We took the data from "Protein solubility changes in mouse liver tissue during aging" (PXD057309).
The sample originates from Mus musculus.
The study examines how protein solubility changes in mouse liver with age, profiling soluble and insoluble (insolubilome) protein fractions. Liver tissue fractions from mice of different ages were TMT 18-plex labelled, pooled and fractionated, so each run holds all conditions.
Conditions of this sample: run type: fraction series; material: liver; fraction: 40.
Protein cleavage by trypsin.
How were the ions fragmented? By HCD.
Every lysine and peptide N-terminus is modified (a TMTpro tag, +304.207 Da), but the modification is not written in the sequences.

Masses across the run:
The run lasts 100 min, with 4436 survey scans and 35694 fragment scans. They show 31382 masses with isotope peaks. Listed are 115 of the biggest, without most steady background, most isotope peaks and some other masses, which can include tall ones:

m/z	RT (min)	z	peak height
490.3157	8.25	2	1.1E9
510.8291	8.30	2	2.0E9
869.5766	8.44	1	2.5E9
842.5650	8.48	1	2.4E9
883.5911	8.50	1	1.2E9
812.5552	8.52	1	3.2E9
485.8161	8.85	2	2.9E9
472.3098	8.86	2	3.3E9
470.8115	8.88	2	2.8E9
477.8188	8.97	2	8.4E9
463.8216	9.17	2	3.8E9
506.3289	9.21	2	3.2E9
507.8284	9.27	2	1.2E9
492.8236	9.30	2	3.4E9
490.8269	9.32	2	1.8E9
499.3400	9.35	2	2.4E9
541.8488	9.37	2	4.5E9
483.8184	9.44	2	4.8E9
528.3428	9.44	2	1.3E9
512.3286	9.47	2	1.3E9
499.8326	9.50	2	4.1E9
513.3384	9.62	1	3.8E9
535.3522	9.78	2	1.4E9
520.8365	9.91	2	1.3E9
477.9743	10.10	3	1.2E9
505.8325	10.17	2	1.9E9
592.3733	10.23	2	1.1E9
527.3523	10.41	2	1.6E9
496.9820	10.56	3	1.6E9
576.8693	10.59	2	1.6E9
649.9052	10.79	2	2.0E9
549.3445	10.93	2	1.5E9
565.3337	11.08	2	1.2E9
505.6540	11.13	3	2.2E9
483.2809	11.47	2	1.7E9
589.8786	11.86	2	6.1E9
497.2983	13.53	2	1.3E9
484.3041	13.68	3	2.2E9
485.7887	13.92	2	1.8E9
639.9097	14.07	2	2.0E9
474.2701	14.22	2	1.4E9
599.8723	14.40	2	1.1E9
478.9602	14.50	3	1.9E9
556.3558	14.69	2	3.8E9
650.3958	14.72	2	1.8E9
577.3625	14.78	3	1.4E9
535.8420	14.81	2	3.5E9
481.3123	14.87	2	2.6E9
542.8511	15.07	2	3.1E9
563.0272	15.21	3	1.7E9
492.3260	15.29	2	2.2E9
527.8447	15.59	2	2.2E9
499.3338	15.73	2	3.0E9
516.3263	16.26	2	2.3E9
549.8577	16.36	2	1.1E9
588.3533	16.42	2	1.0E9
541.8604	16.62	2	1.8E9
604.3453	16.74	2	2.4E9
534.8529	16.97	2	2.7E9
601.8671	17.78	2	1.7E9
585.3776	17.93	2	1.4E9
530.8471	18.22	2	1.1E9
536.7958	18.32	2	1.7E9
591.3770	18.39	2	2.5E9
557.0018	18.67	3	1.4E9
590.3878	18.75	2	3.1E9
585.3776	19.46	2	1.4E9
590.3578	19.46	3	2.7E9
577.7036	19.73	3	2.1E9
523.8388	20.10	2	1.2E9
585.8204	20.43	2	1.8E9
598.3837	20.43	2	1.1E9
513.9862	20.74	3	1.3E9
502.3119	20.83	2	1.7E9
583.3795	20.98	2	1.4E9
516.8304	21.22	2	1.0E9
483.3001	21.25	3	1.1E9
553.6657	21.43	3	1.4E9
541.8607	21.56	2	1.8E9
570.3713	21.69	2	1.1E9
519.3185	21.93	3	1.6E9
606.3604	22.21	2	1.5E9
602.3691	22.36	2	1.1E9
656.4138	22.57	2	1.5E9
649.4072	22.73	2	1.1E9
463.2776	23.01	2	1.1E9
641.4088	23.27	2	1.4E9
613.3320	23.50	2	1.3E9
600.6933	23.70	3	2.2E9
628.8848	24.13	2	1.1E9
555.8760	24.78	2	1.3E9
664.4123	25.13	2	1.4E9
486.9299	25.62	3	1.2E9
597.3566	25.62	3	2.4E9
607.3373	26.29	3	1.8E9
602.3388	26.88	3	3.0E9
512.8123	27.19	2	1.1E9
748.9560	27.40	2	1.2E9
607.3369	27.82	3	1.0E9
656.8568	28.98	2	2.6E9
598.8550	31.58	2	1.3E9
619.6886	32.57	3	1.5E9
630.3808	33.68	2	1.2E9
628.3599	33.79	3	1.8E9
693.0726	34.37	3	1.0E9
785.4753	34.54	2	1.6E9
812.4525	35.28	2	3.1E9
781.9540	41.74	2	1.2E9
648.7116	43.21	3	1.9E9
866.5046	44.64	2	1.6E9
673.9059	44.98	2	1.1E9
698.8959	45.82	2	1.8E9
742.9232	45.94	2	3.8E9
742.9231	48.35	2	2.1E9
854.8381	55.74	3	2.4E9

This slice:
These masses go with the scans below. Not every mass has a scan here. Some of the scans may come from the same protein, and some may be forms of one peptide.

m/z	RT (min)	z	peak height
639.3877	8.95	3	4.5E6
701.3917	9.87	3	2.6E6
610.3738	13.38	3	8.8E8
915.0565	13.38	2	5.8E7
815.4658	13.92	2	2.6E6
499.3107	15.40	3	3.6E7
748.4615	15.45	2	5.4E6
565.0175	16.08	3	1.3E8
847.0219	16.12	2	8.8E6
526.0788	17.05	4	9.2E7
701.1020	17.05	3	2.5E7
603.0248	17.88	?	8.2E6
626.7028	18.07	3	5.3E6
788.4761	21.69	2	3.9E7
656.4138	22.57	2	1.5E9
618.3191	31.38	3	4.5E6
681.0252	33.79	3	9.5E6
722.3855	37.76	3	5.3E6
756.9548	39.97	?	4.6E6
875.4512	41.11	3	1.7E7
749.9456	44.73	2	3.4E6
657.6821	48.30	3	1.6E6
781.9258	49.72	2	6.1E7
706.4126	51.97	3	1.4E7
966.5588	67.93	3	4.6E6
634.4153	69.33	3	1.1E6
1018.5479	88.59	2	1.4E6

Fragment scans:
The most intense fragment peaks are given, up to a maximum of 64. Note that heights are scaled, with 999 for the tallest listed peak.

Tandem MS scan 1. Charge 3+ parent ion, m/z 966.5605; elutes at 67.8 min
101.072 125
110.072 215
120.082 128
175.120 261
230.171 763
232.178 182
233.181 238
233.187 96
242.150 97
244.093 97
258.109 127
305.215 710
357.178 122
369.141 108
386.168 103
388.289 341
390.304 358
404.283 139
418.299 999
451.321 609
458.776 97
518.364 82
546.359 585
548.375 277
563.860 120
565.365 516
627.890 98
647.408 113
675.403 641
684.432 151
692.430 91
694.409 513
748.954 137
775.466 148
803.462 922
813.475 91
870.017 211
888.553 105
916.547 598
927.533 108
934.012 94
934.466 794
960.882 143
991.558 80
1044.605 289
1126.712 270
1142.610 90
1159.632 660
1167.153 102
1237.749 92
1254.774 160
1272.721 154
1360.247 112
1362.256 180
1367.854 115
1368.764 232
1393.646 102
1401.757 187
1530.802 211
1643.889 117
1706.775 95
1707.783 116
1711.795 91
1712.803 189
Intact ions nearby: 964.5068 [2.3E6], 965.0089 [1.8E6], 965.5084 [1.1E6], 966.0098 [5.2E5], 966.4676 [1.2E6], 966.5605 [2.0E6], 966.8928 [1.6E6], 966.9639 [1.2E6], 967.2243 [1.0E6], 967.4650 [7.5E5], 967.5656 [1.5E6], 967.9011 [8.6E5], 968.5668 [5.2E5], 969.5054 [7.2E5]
Matched peaks:
m/z 101.072: Imm-Q
m/z 242.150: internal QL
m/z 244.093: internal QD
m/z 258.109: internal QE
m/z 305.215: tag ion
m/z 357.178: internal LQD
m/z 386.168: internal QEQ
m/z 390.304: a1
m/z 418.299: b1
m/z 451.321: y1
m/z 518.364: a2
m/z 546.359: b2
m/z 563.860: y4²⁺
m/z 565.365: y2
m/z 627.890: y5²⁺
m/z 647.408: a3
m/z 675.403: b3
m/z 684.432: y6²⁺
m/z 694.409: y3
m/z 748.954: y7²⁺
m/z 775.466: a4
m/z 803.462: b4
m/z 813.475: y8²⁺
m/z 870.017: y9²⁺
m/z 888.553: a5
m/z 916.547: b5
m/z 927.533: y10²⁺
m/z 960.882: precursor-NH3³⁺
m/z 991.558: y11²⁺
m/z 1044.605: b6
m/z 1126.712: y4
m/z 1142.610: b7-NH3
m/z 1159.632: b7
m/z 1167.153: b14²⁺
m/z 1237.749: y5-NH3
m/z 1254.774: y5
m/z 1272.721: b8
m/z 1367.854: y6
m/z 1401.757: b9
m/z 1530.802: b10
m/z 1643.889: b11
Likeliest peptide: LQEQLQDLEELQKENK
Probability: 0.99
Could also be: -
Protein: Nuclear mitotic apparatus protein 1 (Numa1, E9Q7G0)

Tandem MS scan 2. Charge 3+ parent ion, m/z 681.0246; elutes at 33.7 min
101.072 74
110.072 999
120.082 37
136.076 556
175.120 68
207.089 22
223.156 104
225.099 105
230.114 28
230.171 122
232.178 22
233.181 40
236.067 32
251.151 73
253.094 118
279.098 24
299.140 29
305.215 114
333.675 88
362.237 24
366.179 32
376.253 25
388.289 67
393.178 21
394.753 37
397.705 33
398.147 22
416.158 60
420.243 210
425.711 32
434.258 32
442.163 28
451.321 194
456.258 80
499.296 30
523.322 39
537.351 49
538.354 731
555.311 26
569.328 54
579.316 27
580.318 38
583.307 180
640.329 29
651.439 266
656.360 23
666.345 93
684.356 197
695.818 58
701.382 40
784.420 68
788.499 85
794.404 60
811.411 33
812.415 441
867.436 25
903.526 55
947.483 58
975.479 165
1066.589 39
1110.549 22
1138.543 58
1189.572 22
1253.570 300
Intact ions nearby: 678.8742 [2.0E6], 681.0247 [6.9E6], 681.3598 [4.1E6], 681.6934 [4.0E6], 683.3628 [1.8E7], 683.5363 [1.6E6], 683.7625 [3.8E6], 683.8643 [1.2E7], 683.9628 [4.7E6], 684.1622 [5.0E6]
Matched peaks:
m/z 101.072: Imm-Q
m/z 110.072: Imm-H
m/z 136.076: Imm-Y
m/z 223.156: internal HI-CO
m/z 225.099: internal DH-CO
m/z 230.114: internal TQ
m/z 251.151: internal HI
m/z 253.094: internal DH
m/z 279.098: internal YD
m/z 305.215: tag ion
m/z 366.179: internal DHI
m/z 393.178: internal YTQ
m/z 394.753: y4²⁺
m/z 416.158: internal YDH
m/z 420.243: b1
m/z 442.163: internal YYD
m/z 451.321: y1
m/z 538.354: y2
m/z 555.311: a2
m/z 583.307: b2
m/z 651.439: y3
m/z 656.360: a3
m/z 666.345: b3-H2O
m/z 684.356: b3
m/z 695.818: b8²⁺
m/z 784.420: a4
m/z 788.499: y4
m/z 794.404: b4-H2O
m/z 811.411: y10²⁺
m/z 812.415: b4
m/z 903.526: y5
m/z 947.483: a5
m/z 975.479: b5
m/z 1066.589: y6
m/z 1110.549: a6
m/z 1138.543: b6
m/z 1253.570: b7
Likeliest peptide: DYTQYYDHISK
Probability: 0.99
Could also be: -
Protein: Translation initiation factor eIF2 assembly protein (Cdc123, Q8CII2)

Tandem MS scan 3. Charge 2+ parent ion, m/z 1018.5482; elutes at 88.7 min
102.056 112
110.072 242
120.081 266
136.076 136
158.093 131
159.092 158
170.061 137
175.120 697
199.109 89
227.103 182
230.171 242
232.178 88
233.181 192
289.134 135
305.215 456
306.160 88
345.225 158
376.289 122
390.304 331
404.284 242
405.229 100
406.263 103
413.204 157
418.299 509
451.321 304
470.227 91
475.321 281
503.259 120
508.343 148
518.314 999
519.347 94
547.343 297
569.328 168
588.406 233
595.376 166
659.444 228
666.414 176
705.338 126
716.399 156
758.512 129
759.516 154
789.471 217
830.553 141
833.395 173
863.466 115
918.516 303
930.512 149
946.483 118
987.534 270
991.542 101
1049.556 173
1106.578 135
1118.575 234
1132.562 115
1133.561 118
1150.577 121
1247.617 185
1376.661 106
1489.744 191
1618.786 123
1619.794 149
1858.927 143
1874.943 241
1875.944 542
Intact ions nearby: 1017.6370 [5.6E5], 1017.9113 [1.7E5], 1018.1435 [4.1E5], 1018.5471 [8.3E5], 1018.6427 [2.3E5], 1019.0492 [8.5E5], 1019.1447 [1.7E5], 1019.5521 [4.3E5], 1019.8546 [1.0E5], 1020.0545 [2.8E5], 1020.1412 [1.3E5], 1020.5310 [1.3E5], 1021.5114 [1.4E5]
Matched peaks:
m/z 102.056: Imm-E
m/z 158.093: y1-NH3
m/z 175.120: y1
m/z 289.134: y2-NH3
m/z 305.215: tag ion
m/z 306.160: y2
m/z 390.304: a1
m/z 405.229: y3
m/z 413.204: internal PSLD
m/z 418.299: b1
m/z 518.314: y4
m/z 519.347: a2
m/z 547.343: b2
m/z 789.471: b4
m/z 918.516: b5
m/z 930.512: y8
m/z 987.534: y9
m/z 1049.556: b6
m/z 1106.578: b7
m/z 1118.575: y10
m/z 1247.617: y11
m/z 1376.661: y12
m/z 1489.744: y13
m/z 1618.786: y14
m/z 1619.794: y14+i
Likeliest peptide: IELEEMGPSLDLVMR
Probability: 0.99
Could also be: -
Protein: Ribosome production factor 2 homolog (Rpf2, Q9JJ80)
Probably co-isolated: VAIAVAINQAIASGK/2 at m/z 1017.64, with y1 451.321, b2 475.321, y2 508.343, b3 588.406, y3 595.376, b4 659.444, y4 666.414, b5 758.512

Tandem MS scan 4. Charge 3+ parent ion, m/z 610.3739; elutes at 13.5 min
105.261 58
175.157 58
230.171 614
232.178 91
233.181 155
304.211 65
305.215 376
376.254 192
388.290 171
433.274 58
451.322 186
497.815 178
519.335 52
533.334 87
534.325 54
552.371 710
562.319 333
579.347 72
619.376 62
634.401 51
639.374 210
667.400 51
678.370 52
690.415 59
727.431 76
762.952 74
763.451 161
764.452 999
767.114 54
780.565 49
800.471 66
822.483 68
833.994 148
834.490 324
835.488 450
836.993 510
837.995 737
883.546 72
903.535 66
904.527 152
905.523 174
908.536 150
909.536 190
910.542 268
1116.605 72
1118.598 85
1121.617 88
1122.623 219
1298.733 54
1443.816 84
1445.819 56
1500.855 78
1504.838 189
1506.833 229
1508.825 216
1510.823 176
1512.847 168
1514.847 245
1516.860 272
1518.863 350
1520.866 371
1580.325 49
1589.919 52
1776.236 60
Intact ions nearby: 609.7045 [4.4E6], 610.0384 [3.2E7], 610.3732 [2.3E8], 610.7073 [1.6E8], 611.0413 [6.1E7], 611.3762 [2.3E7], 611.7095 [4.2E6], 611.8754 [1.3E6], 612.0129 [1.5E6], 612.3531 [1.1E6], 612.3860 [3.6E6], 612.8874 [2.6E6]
Matched peaks:
m/z 305.215: tag ion
m/z 376.254: b1
m/z 433.274: b2
m/z 451.322: y1
m/z 497.815: b4²⁺
m/z 533.334: b5²⁺
m/z 534.325: a3
m/z 552.371: y2
m/z 562.319: b3
m/z 619.376: internal GEK
m/z 634.401: y6²⁺
m/z 639.374: b7²⁺
m/z 667.400: y3
m/z 690.415: y7-NH3²⁺
m/z 727.431: y8²⁺
m/z 764.452: y4
m/z 835.488: y5
Likeliest peptide: AGEKAPDTK
Probability: 0.99
Could also be: -
Protein: Large ribosomal subunit protein eL6 (Rpl6, P47911)

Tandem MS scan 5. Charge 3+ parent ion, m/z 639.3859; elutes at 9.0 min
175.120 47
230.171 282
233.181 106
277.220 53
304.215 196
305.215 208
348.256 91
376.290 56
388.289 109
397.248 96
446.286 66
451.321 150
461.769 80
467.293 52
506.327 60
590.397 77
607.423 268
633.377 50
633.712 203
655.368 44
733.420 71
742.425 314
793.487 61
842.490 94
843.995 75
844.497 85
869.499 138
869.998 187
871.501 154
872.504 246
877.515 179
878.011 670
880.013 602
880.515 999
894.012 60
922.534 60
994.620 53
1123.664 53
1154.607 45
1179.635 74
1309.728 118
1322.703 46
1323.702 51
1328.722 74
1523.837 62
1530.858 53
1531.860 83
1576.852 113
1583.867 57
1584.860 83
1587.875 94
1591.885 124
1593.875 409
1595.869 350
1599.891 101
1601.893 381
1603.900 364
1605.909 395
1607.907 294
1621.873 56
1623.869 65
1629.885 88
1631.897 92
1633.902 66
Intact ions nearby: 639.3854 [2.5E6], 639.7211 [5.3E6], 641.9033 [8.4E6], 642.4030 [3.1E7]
Matched peaks:
m/z 304.215: y2²⁺
m/z 305.215: tag ion
m/z 397.248: y4²⁺
m/z 451.321: y1
m/z 461.769: y5²⁺
m/z 590.397: y2-NH3
m/z 607.423: y2
m/z 633.377: precursor-H2O³⁺
m/z 633.712: precursor-NH3³⁺
m/z 655.368: b6²⁺
m/z 733.420: b7²⁺
m/z 793.487: y4
m/z 922.534: y5
m/z 994.620: b3
m/z 1123.664: b4
m/z 1179.635: y7
m/z 1309.728: b6
Likeliest peptide: KQEEADRK
Probability: 0.99
Could also be: -
Protein: Caldesmon 1 (Cald1, E9QA15)

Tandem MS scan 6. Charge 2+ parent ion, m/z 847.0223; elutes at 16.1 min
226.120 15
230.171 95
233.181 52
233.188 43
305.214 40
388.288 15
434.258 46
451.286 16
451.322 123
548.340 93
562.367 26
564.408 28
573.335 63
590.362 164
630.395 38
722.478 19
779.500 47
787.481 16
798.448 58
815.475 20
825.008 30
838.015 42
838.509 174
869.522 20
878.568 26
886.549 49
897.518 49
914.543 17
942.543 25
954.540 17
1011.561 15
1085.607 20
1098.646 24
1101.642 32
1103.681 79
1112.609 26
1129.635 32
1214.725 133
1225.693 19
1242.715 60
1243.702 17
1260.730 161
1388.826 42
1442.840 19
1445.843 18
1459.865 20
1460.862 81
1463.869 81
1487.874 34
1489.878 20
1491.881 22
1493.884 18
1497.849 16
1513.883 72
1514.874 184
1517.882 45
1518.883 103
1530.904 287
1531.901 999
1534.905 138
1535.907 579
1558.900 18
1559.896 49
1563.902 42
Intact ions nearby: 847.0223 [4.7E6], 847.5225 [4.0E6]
Matched peaks:
m/z 305.214: tag ion
m/z 434.258: b1
m/z 451.322: y1
m/z 562.367: a2
m/z 564.408: y2
m/z 573.335: b2-NH3
m/z 590.362: b2
m/z 630.395: y9²⁺
m/z 722.478: y4
m/z 779.500: y5
m/z 787.481: a4
m/z 798.448: b4-NH3
m/z 815.475: b4
m/z 838.015: precursor-H2O²⁺
m/z 838.509: precursor-NH3²⁺
m/z 878.568: y6
m/z 886.549: a5
m/z 897.518: b5-NH3
m/z 914.543: b5
m/z 954.540: b6-NH3
m/z 1011.561: b7-NH3
m/z 1101.642: a8
m/z 1103.681: y8
m/z 1112.609: b8-NH3
m/z 1129.635: b8
m/z 1214.725: a9
m/z 1225.693: b9-NH3
m/z 1242.715: b9
Likeliest peptide: ERPQVGGTIK
Probability: 0.99
Could also be: -
Protein: Cytochrome b-245 light chain (Cyba, Q61462)

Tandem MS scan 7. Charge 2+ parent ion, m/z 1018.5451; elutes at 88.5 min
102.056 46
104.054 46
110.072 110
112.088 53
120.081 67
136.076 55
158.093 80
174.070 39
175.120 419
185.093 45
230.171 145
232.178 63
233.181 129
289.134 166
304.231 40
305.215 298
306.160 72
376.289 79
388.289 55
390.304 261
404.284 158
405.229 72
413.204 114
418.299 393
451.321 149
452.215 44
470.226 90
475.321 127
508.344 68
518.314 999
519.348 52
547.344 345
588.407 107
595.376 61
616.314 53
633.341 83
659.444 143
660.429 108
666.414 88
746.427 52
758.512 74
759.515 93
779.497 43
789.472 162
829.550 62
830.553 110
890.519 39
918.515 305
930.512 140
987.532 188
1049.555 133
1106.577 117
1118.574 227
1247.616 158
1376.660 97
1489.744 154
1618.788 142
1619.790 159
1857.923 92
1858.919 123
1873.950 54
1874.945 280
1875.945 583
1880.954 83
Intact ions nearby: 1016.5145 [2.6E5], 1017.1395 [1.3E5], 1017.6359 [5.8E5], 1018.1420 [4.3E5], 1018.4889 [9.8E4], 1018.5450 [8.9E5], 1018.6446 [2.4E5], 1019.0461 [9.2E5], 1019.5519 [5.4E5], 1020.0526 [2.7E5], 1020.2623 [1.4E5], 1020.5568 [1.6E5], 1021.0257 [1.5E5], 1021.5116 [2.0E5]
The same precursor as scan 3 and at about the same time. Recurring here: that scan's y4, y8, y9, y10, y11, y12, y13 and y14.
Matched peaks:
m/z 102.056: Imm-E
m/z 104.054: Imm-M
m/z 112.088: Imm-R-NH3
m/z 158.093: y1-NH3
m/z 175.120: y1
m/z 185.093: internal PS
m/z 289.134: y2-NH3
m/z 305.215: tag ion
m/z 306.160: y2
m/z 390.304: a1
m/z 405.229: y3
m/z 413.204: internal PSLD
m/z 418.299: b1
m/z 518.314: y4
m/z 519.348: a2
m/z 547.344: b2
m/z 616.314: y5-NH3
m/z 633.341: y5
m/z 660.429: b3
m/z 746.427: y6
m/z 789.472: b4
m/z 890.519: a5
m/z 918.515: b5
m/z 930.512: y8
m/z 987.532: y9
m/z 1049.555: b6
m/z 1106.577: b7
m/z 1118.574: y10
m/z 1247.616: y11
m/z 1376.660: y12
m/z 1489.744: y13
m/z 1618.788: y14
m/z 1619.790: y14+i
Likeliest peptide: IELEEMGPSLDLVMR
Probability: 0.99
Could also be: -
Protein: Ribosome production factor 2 homolog (Rpf2, Q9JJ80)
Probably co-isolated: VAIAVAINQAIASGK/2 at m/z 1017.63, with y1 451.321, b2 475.321, y2 508.344, b3 588.407, y3 595.376, b4 659.444, y4 666.414, b5 758.512, y5 779.497, b6 829.550

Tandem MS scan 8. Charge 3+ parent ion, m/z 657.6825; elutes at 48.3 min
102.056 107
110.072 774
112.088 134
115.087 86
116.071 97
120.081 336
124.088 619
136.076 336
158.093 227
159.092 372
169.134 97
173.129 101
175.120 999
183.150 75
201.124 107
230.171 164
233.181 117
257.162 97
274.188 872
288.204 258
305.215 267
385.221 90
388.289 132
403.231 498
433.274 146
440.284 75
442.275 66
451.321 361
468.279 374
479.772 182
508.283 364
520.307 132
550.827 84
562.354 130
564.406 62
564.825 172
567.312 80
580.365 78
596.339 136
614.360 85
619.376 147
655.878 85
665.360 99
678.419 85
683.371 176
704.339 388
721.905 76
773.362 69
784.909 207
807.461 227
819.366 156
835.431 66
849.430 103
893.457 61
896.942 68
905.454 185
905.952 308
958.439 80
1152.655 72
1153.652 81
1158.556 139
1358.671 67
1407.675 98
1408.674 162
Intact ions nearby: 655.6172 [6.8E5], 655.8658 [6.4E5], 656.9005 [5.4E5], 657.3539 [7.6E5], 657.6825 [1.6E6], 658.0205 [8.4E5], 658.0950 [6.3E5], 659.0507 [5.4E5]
Matched peaks:
m/z 102.056: Imm-E
m/z 112.088: Imm-R-NH3
m/z 136.076: Imm-Y
m/z 158.093: y1-NH3
m/z 159.092: Imm-W
m/z 173.129: internal SL-CO
m/z 175.120: y1
m/z 201.124: internal SL
m/z 257.162: y2-NH3
m/z 274.188: y2
m/z 305.215: tag ion
m/z 385.221: y3-H2O
m/z 403.231: y3
m/z 433.274: b2
m/z 596.339: b3
m/z 665.360: b4-H2O
m/z 683.371: b4
m/z 704.339: y5
m/z 784.909: b11²⁺
m/z 819.366: y6
m/z 849.430: b12²⁺
m/z 958.439: y7-NH3
m/z 1158.556: y9-NH3
m/z 1358.671: y11-NH3
Likeliest peptide: GAYSLSIRDWDEVR
Probability: 0.99
Could also be: -
Protein: Tyrosine-protein kinase Yes (Yes1, Q04736)

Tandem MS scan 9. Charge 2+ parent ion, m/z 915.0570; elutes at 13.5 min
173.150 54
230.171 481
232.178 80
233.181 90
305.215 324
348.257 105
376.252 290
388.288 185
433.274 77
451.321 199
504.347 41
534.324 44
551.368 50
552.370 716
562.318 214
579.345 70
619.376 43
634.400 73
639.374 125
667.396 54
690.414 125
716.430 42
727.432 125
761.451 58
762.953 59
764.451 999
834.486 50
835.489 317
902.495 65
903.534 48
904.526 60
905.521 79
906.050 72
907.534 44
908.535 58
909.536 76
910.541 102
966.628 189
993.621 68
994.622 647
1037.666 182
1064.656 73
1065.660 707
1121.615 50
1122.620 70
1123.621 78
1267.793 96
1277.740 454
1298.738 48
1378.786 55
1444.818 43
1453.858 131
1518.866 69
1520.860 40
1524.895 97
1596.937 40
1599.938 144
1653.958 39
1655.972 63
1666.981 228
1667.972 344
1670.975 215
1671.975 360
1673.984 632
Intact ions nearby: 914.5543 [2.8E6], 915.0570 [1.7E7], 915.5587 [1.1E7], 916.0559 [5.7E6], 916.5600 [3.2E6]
The same neutral mass as scan 4, in a different charge state and at about the same time. Shared peaks include that scan's b7²⁺, y1, y2, y3, y4, y5, y6²⁺ and y8²⁺.
Matched peaks:
m/z 305.215: tag ion
m/z 348.257: a1
m/z 376.252: b1
m/z 433.274: b2
m/z 451.321: y1
m/z 504.347: internal KA
m/z 534.324: a3
m/z 552.370: y2
m/z 562.318: b3
m/z 619.376: internal GEK
m/z 634.400: y6²⁺
m/z 639.374: b7²⁺
m/z 667.396: y3
m/z 690.414: y7-NH3²⁺
m/z 716.430: internal KAPD
m/z 727.432: y8²⁺
m/z 764.451: y4
m/z 835.489: y5
m/z 906.050: precursor-H2O²⁺
m/z 966.628: a4
m/z 994.622: b4
m/z 1037.666: a5
m/z 1065.660: b5
m/z 1267.793: y6
m/z 1277.740: b7
m/z 1378.786: b8
m/z 1453.858: y8
Likeliest peptide: AGEKAPDTK
Probability: 0.99
Could also be: -
Protein: Large ribosomal subunit protein eL6 (Rpl6, P47911)

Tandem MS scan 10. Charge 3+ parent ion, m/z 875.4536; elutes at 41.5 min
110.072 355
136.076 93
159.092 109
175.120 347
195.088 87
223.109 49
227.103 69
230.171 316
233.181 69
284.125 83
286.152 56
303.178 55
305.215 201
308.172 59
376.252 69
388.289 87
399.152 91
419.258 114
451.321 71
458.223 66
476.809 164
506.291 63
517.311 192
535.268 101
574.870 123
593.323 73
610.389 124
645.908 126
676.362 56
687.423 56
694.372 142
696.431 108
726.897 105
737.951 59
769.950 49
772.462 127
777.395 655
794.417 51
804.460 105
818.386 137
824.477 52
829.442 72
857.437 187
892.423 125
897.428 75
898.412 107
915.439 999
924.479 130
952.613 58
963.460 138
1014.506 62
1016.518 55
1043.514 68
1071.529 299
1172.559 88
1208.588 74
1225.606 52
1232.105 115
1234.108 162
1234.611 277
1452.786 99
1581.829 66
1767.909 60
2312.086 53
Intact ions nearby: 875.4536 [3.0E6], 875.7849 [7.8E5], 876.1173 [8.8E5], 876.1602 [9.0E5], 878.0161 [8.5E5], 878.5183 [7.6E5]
Matched peaks:
m/z 136.076: Imm-Y
m/z 159.092: Imm-W
m/z 175.120: y1
m/z 286.152: y2-NH3
m/z 303.178: y2
m/z 305.215: tag ion
m/z 419.258: b1
m/z 506.291: b2
m/z 517.311: y4
m/z 593.323: b3
m/z 676.362: b4-H2O
m/z 694.372: b4
m/z 726.897: y10²⁺
m/z 777.395: y6
m/z 829.442: a5
m/z 857.437: b5
m/z 892.423: y7
m/z 924.479: b11²⁺
m/z 963.460: y8
m/z 1016.518: y14²⁺
m/z 1043.514: b6
m/z 1172.559: b7
m/z 1225.606: b16²⁺
m/z 1452.786: y10
m/z 1581.829: y11
m/z 1767.909: y12
Likeliest peptide: NSSTYWEGKADMETLQR
Probability: 0.99
Could also be: -
Protein: Threonine--tRNA ligase 1, cytoplasmic (Tars1, Q9D0R2)

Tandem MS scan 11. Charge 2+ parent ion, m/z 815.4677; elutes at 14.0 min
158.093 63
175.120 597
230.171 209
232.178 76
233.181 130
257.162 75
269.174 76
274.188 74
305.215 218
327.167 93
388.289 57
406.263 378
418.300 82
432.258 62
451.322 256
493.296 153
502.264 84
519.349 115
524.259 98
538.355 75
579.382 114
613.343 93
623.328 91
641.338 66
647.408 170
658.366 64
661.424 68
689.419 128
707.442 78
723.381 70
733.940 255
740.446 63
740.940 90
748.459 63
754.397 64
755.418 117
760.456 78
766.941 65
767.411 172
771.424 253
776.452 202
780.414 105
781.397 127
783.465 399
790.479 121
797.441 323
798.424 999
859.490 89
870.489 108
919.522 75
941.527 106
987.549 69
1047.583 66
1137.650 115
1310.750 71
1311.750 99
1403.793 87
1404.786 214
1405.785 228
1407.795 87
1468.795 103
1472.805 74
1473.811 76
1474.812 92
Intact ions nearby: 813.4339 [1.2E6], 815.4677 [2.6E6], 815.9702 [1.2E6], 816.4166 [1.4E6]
Matched peaks:
m/z 305.215: tag ion
m/z 406.263: b1
m/z 451.322: y1
m/z 493.296: b2
m/z 538.355: y2
m/z 661.424: a4
m/z 689.419: b4
m/z 760.456: b5
m/z 870.489: y6
m/z 941.527: y7
m/z 1137.650: y9
Likeliest peptide: TSPVASGSTSK
Probability: 0.90
Could also be: -
Protein: Centrosomal protein of 170 kDa (Cep170, Q6A065)

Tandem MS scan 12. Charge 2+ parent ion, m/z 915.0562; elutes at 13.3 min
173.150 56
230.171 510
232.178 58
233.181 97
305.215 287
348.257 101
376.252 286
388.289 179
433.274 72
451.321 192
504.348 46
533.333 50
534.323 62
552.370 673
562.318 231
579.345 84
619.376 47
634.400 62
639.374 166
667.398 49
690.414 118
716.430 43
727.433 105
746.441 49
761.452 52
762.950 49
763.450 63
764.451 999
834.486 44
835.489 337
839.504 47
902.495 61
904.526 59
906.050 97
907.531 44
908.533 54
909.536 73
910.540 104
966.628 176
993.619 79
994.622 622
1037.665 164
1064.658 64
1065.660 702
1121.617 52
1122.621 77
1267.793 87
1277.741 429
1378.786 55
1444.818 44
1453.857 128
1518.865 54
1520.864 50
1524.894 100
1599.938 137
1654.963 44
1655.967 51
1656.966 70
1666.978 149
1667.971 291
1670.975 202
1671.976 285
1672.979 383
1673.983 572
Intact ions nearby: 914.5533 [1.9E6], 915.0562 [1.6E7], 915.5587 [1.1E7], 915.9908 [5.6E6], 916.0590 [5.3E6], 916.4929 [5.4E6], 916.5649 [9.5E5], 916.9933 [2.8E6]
Same precursor as scan 9 and at about the same time. Recurring here: scan 9's y2, y3, y4, y5, y6, y6²⁺, y8 and y8²⁺.
Matched peaks:
m/z 305.215: tag ion
m/z 348.257: a1
m/z 376.252: b1
m/z 433.274: b2
m/z 451.321: y1
m/z 504.348: internal KA
m/z 533.333: b5²⁺
m/z 534.323: a3
m/z 552.370: y2
m/z 562.318: b3
m/z 619.376: internal GEK
m/z 634.400: y6²⁺
m/z 639.374: b7²⁺
m/z 667.398: y3
m/z 690.414: y7-NH3²⁺
m/z 716.430: internal KAPD
m/z 727.433: y8²⁺
m/z 746.441: y4-H2O
m/z 764.451: y4
m/z 835.489: y5
m/z 906.050: precursor-H2O²⁺
m/z 966.628: a4
m/z 994.622: b4
m/z 1037.665: a5
m/z 1065.660: b5
m/z 1267.793: y6
m/z 1277.741: b7
m/z 1378.786: b8
m/z 1453.857: y8
Likeliest peptide: AGEKAPDTK
Probability: 0.99
Could also be: -
Protein: Large ribosomal subunit protein eL6 (Rpl6, P47911)

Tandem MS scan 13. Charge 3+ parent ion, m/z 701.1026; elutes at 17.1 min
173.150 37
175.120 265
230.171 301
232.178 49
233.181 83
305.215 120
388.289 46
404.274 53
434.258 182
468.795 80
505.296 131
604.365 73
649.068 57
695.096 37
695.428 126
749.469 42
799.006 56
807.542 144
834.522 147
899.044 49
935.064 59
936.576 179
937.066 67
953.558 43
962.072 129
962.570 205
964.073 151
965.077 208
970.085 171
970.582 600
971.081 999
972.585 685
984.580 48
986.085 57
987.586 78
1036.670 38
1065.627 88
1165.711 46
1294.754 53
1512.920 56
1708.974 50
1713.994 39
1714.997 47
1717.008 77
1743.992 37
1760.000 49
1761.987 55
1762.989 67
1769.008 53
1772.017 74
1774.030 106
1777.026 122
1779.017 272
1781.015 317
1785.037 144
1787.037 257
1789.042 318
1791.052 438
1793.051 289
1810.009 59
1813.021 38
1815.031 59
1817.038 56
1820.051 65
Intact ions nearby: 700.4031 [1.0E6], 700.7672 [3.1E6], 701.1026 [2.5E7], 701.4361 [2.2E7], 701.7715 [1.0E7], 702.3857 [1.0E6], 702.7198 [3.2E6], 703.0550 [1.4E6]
Matched peaks:
m/z 175.120: y1
m/z 305.215: tag ion
m/z 404.274: y4²⁺
m/z 434.258: b1
m/z 468.795: y5²⁺
m/z 505.296: b2
m/z 604.365: b3
m/z 695.096: precursor-H2O³⁺
m/z 695.428: precursor-NH3³⁺
m/z 749.469: y7²⁺
m/z 799.006: y8²⁺
m/z 807.542: y4
m/z 834.522: y9²⁺
m/z 936.576: y5
m/z 1036.670: b4
m/z 1065.627: y6
m/z 1165.711: b5
m/z 1294.754: b6
Likeliest peptide: EAVKEESIKR
Probability: 0.99
Could also be: -
Protein: Dynamin-like GTPase OPA1, mitochondrial (Opa1, P58281)

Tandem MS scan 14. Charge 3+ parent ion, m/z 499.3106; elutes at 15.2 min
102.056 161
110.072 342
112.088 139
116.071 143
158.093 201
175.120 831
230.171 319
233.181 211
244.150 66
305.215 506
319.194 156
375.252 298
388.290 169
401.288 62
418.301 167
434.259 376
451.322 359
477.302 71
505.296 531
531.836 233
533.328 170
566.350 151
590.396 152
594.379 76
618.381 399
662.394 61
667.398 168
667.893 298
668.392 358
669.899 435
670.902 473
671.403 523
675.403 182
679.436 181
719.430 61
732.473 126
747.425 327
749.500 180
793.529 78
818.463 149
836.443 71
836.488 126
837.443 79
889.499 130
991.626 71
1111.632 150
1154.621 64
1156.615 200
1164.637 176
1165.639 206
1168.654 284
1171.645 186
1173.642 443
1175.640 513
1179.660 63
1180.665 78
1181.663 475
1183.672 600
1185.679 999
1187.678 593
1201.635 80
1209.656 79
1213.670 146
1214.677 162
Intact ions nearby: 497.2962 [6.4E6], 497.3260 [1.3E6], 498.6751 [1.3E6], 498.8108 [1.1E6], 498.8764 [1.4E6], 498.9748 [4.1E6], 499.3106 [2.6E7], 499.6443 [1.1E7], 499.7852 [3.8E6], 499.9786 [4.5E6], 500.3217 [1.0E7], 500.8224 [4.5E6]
Matched peaks:
m/z 102.056: Imm-E
m/z 112.088: Imm-R-NH3
m/z 158.093: y1-NH3
m/z 175.120: y1
m/z 305.215: tag ion
m/z 375.252: y4²⁺
m/z 434.259: b1
m/z 477.302: a2
m/z 505.296: b2
m/z 531.836: y7²⁺
m/z 590.396: y2-NH3
m/z 618.381: b3
m/z 719.430: a4
m/z 732.473: y4-NH3
m/z 747.425: b4
m/z 749.500: y4
m/z 818.463: b5
m/z 889.499: b6
m/z 991.626: y6
Likeliest peptide: EALEAAKR
Probability: 0.99
Could also be: -
Protein: Succinate--CoA ligase [GDP-forming] subunit beta, mitochondrial (Suclg2, Q9Z2I8)

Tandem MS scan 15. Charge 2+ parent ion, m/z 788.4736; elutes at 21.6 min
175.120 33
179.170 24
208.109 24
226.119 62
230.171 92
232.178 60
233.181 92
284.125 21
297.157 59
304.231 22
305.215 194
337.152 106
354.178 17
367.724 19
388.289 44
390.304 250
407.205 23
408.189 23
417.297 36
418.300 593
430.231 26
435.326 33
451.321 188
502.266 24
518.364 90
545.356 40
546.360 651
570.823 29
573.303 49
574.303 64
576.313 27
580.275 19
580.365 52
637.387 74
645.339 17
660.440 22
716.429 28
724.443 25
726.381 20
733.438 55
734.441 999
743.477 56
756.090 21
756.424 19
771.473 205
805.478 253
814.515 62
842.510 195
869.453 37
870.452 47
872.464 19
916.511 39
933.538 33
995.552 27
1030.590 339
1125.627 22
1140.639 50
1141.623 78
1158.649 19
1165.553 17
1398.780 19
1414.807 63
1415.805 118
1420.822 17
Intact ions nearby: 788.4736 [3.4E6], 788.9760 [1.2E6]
Matched peaks:
m/z 226.119: internal QP
m/z 284.125: internal PGE
m/z 297.157: internal PQA
m/z 305.215: tag ion
m/z 354.178: internal QPQ
m/z 367.724: y4²⁺
m/z 390.304: a1
m/z 418.300: b1
m/z 451.321: y1
m/z 518.364: a2
m/z 546.360: b2
m/z 570.823: y8-H2O²⁺
m/z 580.275: internal PQAPGE
m/z 580.365: y2
m/z 637.387: y3
m/z 716.429: y4-H2O
m/z 734.441: y4
m/z 743.477: a4
m/z 771.473: b4
m/z 805.478: y5
m/z 814.515: a5
m/z 842.510: b5
m/z 916.511: y6-NH3
m/z 933.538: y6
m/z 1030.590: y7
m/z 1125.627: b8
m/z 1140.639: y8-H2O
m/z 1141.623: y8-NH3
m/z 1158.649: y8
Likeliest peptide: IQPQAPGEK
Probability: 0.99
Could also be: -
Protein: C2 domain-containing protein 2 (C2cd2, E9Q3C1)

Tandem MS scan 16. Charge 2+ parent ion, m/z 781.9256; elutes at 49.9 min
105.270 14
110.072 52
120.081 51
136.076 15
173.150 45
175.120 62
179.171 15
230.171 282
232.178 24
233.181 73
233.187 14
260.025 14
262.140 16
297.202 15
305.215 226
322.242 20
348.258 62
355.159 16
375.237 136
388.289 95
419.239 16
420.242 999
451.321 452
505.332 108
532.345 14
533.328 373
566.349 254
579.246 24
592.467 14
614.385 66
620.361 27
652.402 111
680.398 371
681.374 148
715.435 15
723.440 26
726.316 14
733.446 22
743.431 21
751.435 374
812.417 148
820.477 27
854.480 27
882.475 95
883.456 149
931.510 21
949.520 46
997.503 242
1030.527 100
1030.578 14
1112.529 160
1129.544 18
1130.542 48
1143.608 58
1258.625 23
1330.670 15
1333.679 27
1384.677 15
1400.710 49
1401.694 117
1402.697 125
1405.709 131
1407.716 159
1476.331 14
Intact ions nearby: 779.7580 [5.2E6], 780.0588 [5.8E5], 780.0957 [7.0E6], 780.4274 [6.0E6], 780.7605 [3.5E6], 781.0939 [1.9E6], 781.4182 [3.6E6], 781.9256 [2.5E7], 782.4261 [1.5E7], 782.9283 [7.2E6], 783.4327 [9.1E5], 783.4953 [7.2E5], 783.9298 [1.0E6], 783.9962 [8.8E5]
Matched peaks:
m/z 120.081: Imm-F
m/z 305.215: tag ion
m/z 420.242: b1
m/z 451.321: y1
m/z 505.332: a2
m/z 533.328: b2
m/z 566.349: y2
m/z 652.402: a3
m/z 680.398: b3
m/z 681.374: y3
m/z 723.440: a4
m/z 751.435: b4
m/z 812.417: y4
m/z 854.480: a5
m/z 882.475: b5
m/z 883.456: y5
m/z 997.503: b6
m/z 1030.527: y6
m/z 1112.529: b7
m/z 1143.608: y7
Likeliest peptide: DIFAMDDK
Probability: 0.99
Could also be: -
Protein: Succinate--CoA ligase [GDP-forming] subunit beta, mitochondrial (Suclg2, Q9Z2I8)
Probably co-isolated: DISLSEYK/2 at m/z 781.95, with y2 614.385, b3 620.361, b4 733.446, y3 743.431, b5 820.477, b6 949.520, y6 1030.578

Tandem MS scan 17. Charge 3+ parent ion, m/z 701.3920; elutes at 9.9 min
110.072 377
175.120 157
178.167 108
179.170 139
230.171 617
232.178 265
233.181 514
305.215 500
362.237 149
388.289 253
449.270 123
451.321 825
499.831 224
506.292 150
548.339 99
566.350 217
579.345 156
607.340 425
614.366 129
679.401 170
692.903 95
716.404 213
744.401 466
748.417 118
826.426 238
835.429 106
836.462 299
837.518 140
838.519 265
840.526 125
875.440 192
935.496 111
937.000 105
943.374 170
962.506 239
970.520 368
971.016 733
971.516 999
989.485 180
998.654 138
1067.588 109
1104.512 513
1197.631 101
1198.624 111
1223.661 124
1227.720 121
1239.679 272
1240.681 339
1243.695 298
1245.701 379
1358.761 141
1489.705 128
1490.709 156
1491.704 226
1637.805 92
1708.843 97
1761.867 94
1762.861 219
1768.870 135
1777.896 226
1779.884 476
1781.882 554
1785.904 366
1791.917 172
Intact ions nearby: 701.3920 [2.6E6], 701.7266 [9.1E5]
Matched peaks:
m/z 110.072: Imm-H
m/z 305.215: tag ion
m/z 362.237: b1
m/z 449.270: b2
m/z 451.321: y1
m/z 499.831: y3²⁺
m/z 506.292: b3
m/z 548.339: y2-H2O
m/z 566.350: y2
m/z 579.345: a4
m/z 607.340: b4
m/z 614.366: y5²⁺
m/z 716.404: a5
m/z 744.401: b5
m/z 748.417: y7²⁺
m/z 826.426: b10²⁺
m/z 875.440: b6
m/z 989.485: b7
m/z 998.654: y3
m/z 1104.512: b8
m/z 1227.720: y5
m/z 1358.761: y6
Likeliest peptide: GSGTHMNDKDK
Probability: 0.99
Could also be: -
Protein: Basigin (Bsg, P18572)

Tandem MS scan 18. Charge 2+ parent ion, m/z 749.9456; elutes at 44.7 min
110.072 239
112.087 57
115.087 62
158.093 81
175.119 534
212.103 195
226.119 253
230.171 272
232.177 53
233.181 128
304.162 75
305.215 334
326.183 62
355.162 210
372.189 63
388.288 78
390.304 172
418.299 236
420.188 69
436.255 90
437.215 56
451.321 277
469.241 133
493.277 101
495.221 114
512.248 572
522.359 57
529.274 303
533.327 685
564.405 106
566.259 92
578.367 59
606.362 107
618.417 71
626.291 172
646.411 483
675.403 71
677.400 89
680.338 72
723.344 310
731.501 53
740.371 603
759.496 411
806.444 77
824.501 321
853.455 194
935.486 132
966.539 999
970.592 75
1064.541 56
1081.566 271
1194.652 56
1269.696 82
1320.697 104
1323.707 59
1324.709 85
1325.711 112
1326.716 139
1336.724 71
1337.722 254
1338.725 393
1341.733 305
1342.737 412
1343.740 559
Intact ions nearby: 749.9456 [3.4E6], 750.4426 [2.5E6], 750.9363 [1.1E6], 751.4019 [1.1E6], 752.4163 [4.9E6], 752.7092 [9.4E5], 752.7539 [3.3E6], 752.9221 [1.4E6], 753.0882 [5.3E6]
Matched peaks:
m/z 305.215: tag ion
m/z 436.255: b1
m/z 451.321: y1
m/z 493.277: b2
m/z 564.405: y2
m/z 578.367: a3
m/z 606.362: b3
m/z 677.400: b4
m/z 806.444: b5
m/z 935.486: b6
Likeliest peptide: MGLAEEIK
Probability: 0.90
Could also be: -
Protein: Acetyl-CoA carboxylase 2 (Acacb, E9Q4Z2)

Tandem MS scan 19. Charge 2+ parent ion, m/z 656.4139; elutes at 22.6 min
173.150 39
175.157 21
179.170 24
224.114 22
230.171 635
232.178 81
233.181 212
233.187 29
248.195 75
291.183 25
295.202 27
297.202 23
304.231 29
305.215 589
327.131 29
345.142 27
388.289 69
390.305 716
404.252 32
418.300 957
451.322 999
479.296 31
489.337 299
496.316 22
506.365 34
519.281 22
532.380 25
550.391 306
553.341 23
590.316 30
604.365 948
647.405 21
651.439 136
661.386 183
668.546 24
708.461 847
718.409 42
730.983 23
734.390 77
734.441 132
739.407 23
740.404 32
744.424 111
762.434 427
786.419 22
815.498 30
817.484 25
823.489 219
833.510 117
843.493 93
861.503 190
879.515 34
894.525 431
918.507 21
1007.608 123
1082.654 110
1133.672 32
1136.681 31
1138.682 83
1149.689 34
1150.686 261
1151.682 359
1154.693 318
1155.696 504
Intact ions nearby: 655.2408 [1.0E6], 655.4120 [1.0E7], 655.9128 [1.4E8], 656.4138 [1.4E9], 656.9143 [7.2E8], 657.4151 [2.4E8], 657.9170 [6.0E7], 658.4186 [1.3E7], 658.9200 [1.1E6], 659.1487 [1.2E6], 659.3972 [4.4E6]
Matched peaks:
m/z 305.215: tag ion
m/z 345.142: internal ADGT
m/z 390.305: a1
m/z 418.300: b1
m/z 451.322: y1
m/z 489.337: b2
m/z 532.380: y2-H2O
m/z 550.391: y2
m/z 604.365: b3
m/z 647.405: precursor-H2O²⁺
m/z 651.439: y3
m/z 661.386: b4
m/z 708.461: y4
m/z 734.441: a5
m/z 744.424: b5-H2O
m/z 762.434: b5
m/z 823.489: y5
m/z 833.510: a6
m/z 843.493: b6-H2O
m/z 861.503: b6
m/z 894.525: y6
Likeliest peptide: IADGTVK
Probability: 0.99
Could also be: -
Protein: Estradiol 17 beta-dehydrogenase 5 (Akr1c6, P70694)

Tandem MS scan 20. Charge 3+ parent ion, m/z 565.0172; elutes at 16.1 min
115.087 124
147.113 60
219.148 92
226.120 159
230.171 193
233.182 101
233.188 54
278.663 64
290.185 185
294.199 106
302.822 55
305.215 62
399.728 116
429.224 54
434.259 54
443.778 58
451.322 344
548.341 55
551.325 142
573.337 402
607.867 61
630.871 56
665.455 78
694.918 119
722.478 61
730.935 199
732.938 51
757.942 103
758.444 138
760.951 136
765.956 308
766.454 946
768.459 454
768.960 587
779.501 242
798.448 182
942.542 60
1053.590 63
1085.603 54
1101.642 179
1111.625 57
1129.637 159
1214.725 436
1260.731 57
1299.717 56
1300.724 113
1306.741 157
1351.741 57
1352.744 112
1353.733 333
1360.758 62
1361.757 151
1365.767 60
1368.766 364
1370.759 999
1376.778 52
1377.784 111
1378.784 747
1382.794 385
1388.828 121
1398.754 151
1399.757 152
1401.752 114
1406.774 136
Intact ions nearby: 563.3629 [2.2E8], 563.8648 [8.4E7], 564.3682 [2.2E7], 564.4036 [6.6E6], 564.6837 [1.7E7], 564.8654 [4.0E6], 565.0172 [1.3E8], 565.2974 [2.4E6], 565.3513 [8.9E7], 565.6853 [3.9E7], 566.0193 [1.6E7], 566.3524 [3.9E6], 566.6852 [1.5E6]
Same neutral mass as scan 6, in a different charge state and at about the same time. Shared peaks include scan 6's b1, b8, y1, y4 and y5.
Matched peaks:
m/z 305.215: tag ion
m/z 399.728: b4-NH3²⁺
m/z 434.259: b1
m/z 451.322: y1
m/z 573.337: b2-NH3
m/z 665.455: y3
m/z 722.478: y4
m/z 779.501: y5
m/z 798.448: b4-NH3
m/z 1101.642: a8
m/z 1111.625: b8-H2O
m/z 1129.637: b8
Likeliest peptide: ERPQVGGTIK
Probability: 0.90
Could also be: -
Protein: Cytochrome b-245 light chain (Cyba, Q61462)

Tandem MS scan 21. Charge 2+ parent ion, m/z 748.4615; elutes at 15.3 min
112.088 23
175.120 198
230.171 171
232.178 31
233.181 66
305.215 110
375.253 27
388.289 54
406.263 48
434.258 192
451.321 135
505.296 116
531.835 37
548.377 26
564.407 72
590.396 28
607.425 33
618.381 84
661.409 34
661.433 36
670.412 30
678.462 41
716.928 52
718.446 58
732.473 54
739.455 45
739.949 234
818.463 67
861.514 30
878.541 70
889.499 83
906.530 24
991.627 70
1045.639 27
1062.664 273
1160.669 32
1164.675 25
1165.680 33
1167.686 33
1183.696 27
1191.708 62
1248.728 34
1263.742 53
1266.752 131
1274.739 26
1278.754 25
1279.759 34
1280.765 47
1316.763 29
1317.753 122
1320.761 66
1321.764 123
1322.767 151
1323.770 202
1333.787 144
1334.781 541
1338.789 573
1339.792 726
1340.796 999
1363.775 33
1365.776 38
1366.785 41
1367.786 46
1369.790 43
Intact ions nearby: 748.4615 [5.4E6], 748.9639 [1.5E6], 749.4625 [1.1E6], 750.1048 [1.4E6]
Same neutral mass as scan 14, at another charge and at about the same time. The peaks in common include scan 14's b2, b3, b5, b6, y1, y4²⁺, y6 and y7²⁺.
Matched peaks:
m/z 112.088: Imm-R-NH3
m/z 175.120: y1
m/z 305.215: tag ion
m/z 375.253: y4²⁺
m/z 406.263: a1
m/z 434.258: b1
m/z 505.296: b2
m/z 531.835: y7²⁺
m/z 590.396: y2-NH3
m/z 607.425: y2
m/z 618.381: b3
m/z 661.409: b7²⁺
m/z 661.433: y3-NH3
m/z 678.462: y3
m/z 732.473: y4-NH3
m/z 739.455: precursor-H2O²⁺
m/z 739.949: precursor-NH3²⁺
m/z 818.463: b5
m/z 861.514: y5-NH3
m/z 878.541: y5
m/z 889.499: b6
m/z 991.627: y6
m/z 1045.639: y7-NH3
m/z 1062.664: y7
Likeliest peptide: EALEAAKR
Probability: 0.99
Could also be: -
Protein: Succinate--CoA ligase [GDP-forming] subunit beta, mitochondrial (Suclg2, Q9Z2I8)

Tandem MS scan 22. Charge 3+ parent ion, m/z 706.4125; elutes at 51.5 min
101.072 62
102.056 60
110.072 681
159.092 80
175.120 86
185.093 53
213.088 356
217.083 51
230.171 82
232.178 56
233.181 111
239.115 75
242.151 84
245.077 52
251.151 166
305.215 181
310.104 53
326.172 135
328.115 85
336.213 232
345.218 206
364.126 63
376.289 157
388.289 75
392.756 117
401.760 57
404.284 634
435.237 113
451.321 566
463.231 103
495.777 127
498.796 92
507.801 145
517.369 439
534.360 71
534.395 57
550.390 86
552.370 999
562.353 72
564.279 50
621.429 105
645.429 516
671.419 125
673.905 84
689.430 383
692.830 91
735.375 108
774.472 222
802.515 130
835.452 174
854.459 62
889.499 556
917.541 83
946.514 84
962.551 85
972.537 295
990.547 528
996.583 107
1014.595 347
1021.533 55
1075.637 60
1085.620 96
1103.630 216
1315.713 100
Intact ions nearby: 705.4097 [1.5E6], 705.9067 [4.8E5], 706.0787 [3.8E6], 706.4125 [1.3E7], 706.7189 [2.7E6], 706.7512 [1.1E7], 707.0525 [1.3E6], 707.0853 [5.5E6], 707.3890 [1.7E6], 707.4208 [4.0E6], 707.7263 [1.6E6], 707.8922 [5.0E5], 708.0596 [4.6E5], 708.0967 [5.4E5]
Matched peaks:
m/z 101.072: Imm-Q
m/z 102.056: Imm-E
m/z 110.072: Imm-H
m/z 185.093: internal PD-CO
m/z 213.088: internal PD
m/z 217.083: internal DT
m/z 239.115: internal HT
m/z 242.151: internal LQ
m/z 245.077: internal ED
m/z 251.151: internal LH
m/z 305.215: tag ion
m/z 326.172: internal LPD
m/z 336.213: y3-H2O²⁺
m/z 345.218: y3²⁺
m/z 376.289: a1
m/z 392.756: y4-H2O²⁺
m/z 401.760: y4²⁺
m/z 404.284: b1
m/z 451.321: y1
m/z 463.231: internal PDLH
m/z 498.796: y6-H2O²⁺
m/z 507.801: y6²⁺
m/z 517.369: b2
m/z 534.360: y2-H2O
m/z 552.370: y2
m/z 564.279: internal PDLHT
m/z 645.429: b3
m/z 671.419: y3-H2O
m/z 689.430: y3
m/z 774.472: b4
m/z 802.515: y4
m/z 889.499: b5
m/z 917.541: y5
m/z 962.551: a6
m/z 972.537: b6-H2O
m/z 990.547: b6
m/z 996.583: y6-H2O
m/z 1014.595: y6
m/z 1075.637: a7
m/z 1085.620: b7-H2O
m/z 1103.630: b7
m/z 1315.713: b9
Likeliest peptide: VLQEDTLPDLHTK
Probability: 0.99
Could also be: -
Protein: Basigin (Bsg, P18572)

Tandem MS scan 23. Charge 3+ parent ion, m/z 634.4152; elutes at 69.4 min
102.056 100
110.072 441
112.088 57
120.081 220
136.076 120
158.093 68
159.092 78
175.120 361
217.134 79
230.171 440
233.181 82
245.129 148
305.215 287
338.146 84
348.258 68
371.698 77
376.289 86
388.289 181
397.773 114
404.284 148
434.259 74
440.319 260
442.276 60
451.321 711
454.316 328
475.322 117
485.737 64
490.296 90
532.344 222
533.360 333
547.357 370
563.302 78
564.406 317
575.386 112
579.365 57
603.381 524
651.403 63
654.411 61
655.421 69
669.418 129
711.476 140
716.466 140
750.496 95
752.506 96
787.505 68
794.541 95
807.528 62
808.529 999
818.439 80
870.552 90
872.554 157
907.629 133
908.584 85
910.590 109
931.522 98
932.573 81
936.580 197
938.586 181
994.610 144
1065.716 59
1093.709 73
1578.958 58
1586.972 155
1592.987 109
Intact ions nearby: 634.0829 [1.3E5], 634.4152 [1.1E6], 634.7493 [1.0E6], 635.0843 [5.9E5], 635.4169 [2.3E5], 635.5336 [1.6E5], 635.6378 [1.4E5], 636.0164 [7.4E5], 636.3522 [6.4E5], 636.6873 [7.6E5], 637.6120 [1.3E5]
Matched peaks:
m/z 120.081: Imm-F
m/z 159.092: Imm-W
m/z 305.215: tag ion
m/z 397.773: b2²⁺
m/z 451.321: y1
m/z 454.316: b3²⁺
m/z 547.357: b4²⁺
m/z 564.406: y2
m/z 669.418: b6²⁺
m/z 711.476: y3
m/z 794.541: b2
m/z 808.529: y4
m/z 907.629: b3
m/z 994.610: y5
m/z 1065.716: a4
m/z 1093.709: b4
Likeliest peptide: GKLWPFIK
Probability: 0.99
Could also be: -
Protein: Formin-binding protein 1 (Fnbp1, Q80TY0)

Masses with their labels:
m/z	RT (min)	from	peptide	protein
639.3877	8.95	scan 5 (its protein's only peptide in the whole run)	KQEEADRK	Cald1 (rests on one peptide)
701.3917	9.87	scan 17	GSGTHMNDKDK	Bsg
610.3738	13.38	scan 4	AGEKAPDTK	Rpl6
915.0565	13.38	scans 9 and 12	AGEKAPDTK	Rpl6
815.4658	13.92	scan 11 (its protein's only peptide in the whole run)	TSPVASGSTSK	Cep170 (rests on one peptide)
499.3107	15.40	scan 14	EALEAAKR	Suclg2
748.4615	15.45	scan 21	EALEAAKR	Suclg2
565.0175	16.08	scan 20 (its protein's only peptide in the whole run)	ERPQVGGTIK	Cyba (rests on one peptide)
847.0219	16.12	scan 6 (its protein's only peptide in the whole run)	ERPQVGGTIK	Cyba (rests on one peptide)
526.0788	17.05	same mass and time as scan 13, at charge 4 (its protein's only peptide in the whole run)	EAVKEESIKR	Opa1 (rests on one peptide)
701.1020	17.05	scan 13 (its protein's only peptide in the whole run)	EAVKEESIKR	Opa1 (rests on one peptide)
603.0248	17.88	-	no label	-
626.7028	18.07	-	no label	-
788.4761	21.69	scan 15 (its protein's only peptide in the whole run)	IQPQAPGEK	C2cd2 (rests on one peptide)
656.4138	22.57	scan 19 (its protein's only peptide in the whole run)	IADGTVK	Akr1c6 (rests on one peptide)
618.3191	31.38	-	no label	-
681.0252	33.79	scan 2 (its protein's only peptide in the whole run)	DYTQYYDHISK	Cdc123 (rests on one peptide)
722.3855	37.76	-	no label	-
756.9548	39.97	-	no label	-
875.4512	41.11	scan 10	NSSTYWEGKADMETLQR	Tars1
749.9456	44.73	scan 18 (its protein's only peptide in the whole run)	MGLAEEIK	Acacb (rests on one peptide)
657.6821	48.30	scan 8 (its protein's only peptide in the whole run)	GAYSLSIRDWDEVR	Yes1 (rests on one peptide)
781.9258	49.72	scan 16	DIFAMDDK	Suclg2
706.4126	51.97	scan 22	VLQEDTLPDLHTK	Bsg
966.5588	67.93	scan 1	LQEQLQDLEELQKENK	Numa1
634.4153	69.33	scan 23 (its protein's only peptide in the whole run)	GKLWPFIK	Fnbp1 (rests on one peptide)
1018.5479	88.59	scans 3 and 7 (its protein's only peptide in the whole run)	IELEEMGPSLDLVMR	Rpf2 (rests on one peptide)

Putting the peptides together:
- Scans 14, 16 and 21: 2 peptides of Succinate--CoA ligase [GDP-forming] subunit beta, mitochondrial (Suclg2, Q9Z2I8). These scans cover residues 68-75 and 273-280 of its 433 residues.
- Scans 17 and 22: 2 peptides of Basigin (Bsg, P18572). These scans cover residues 177-189 and 371-381 of its 389 residues.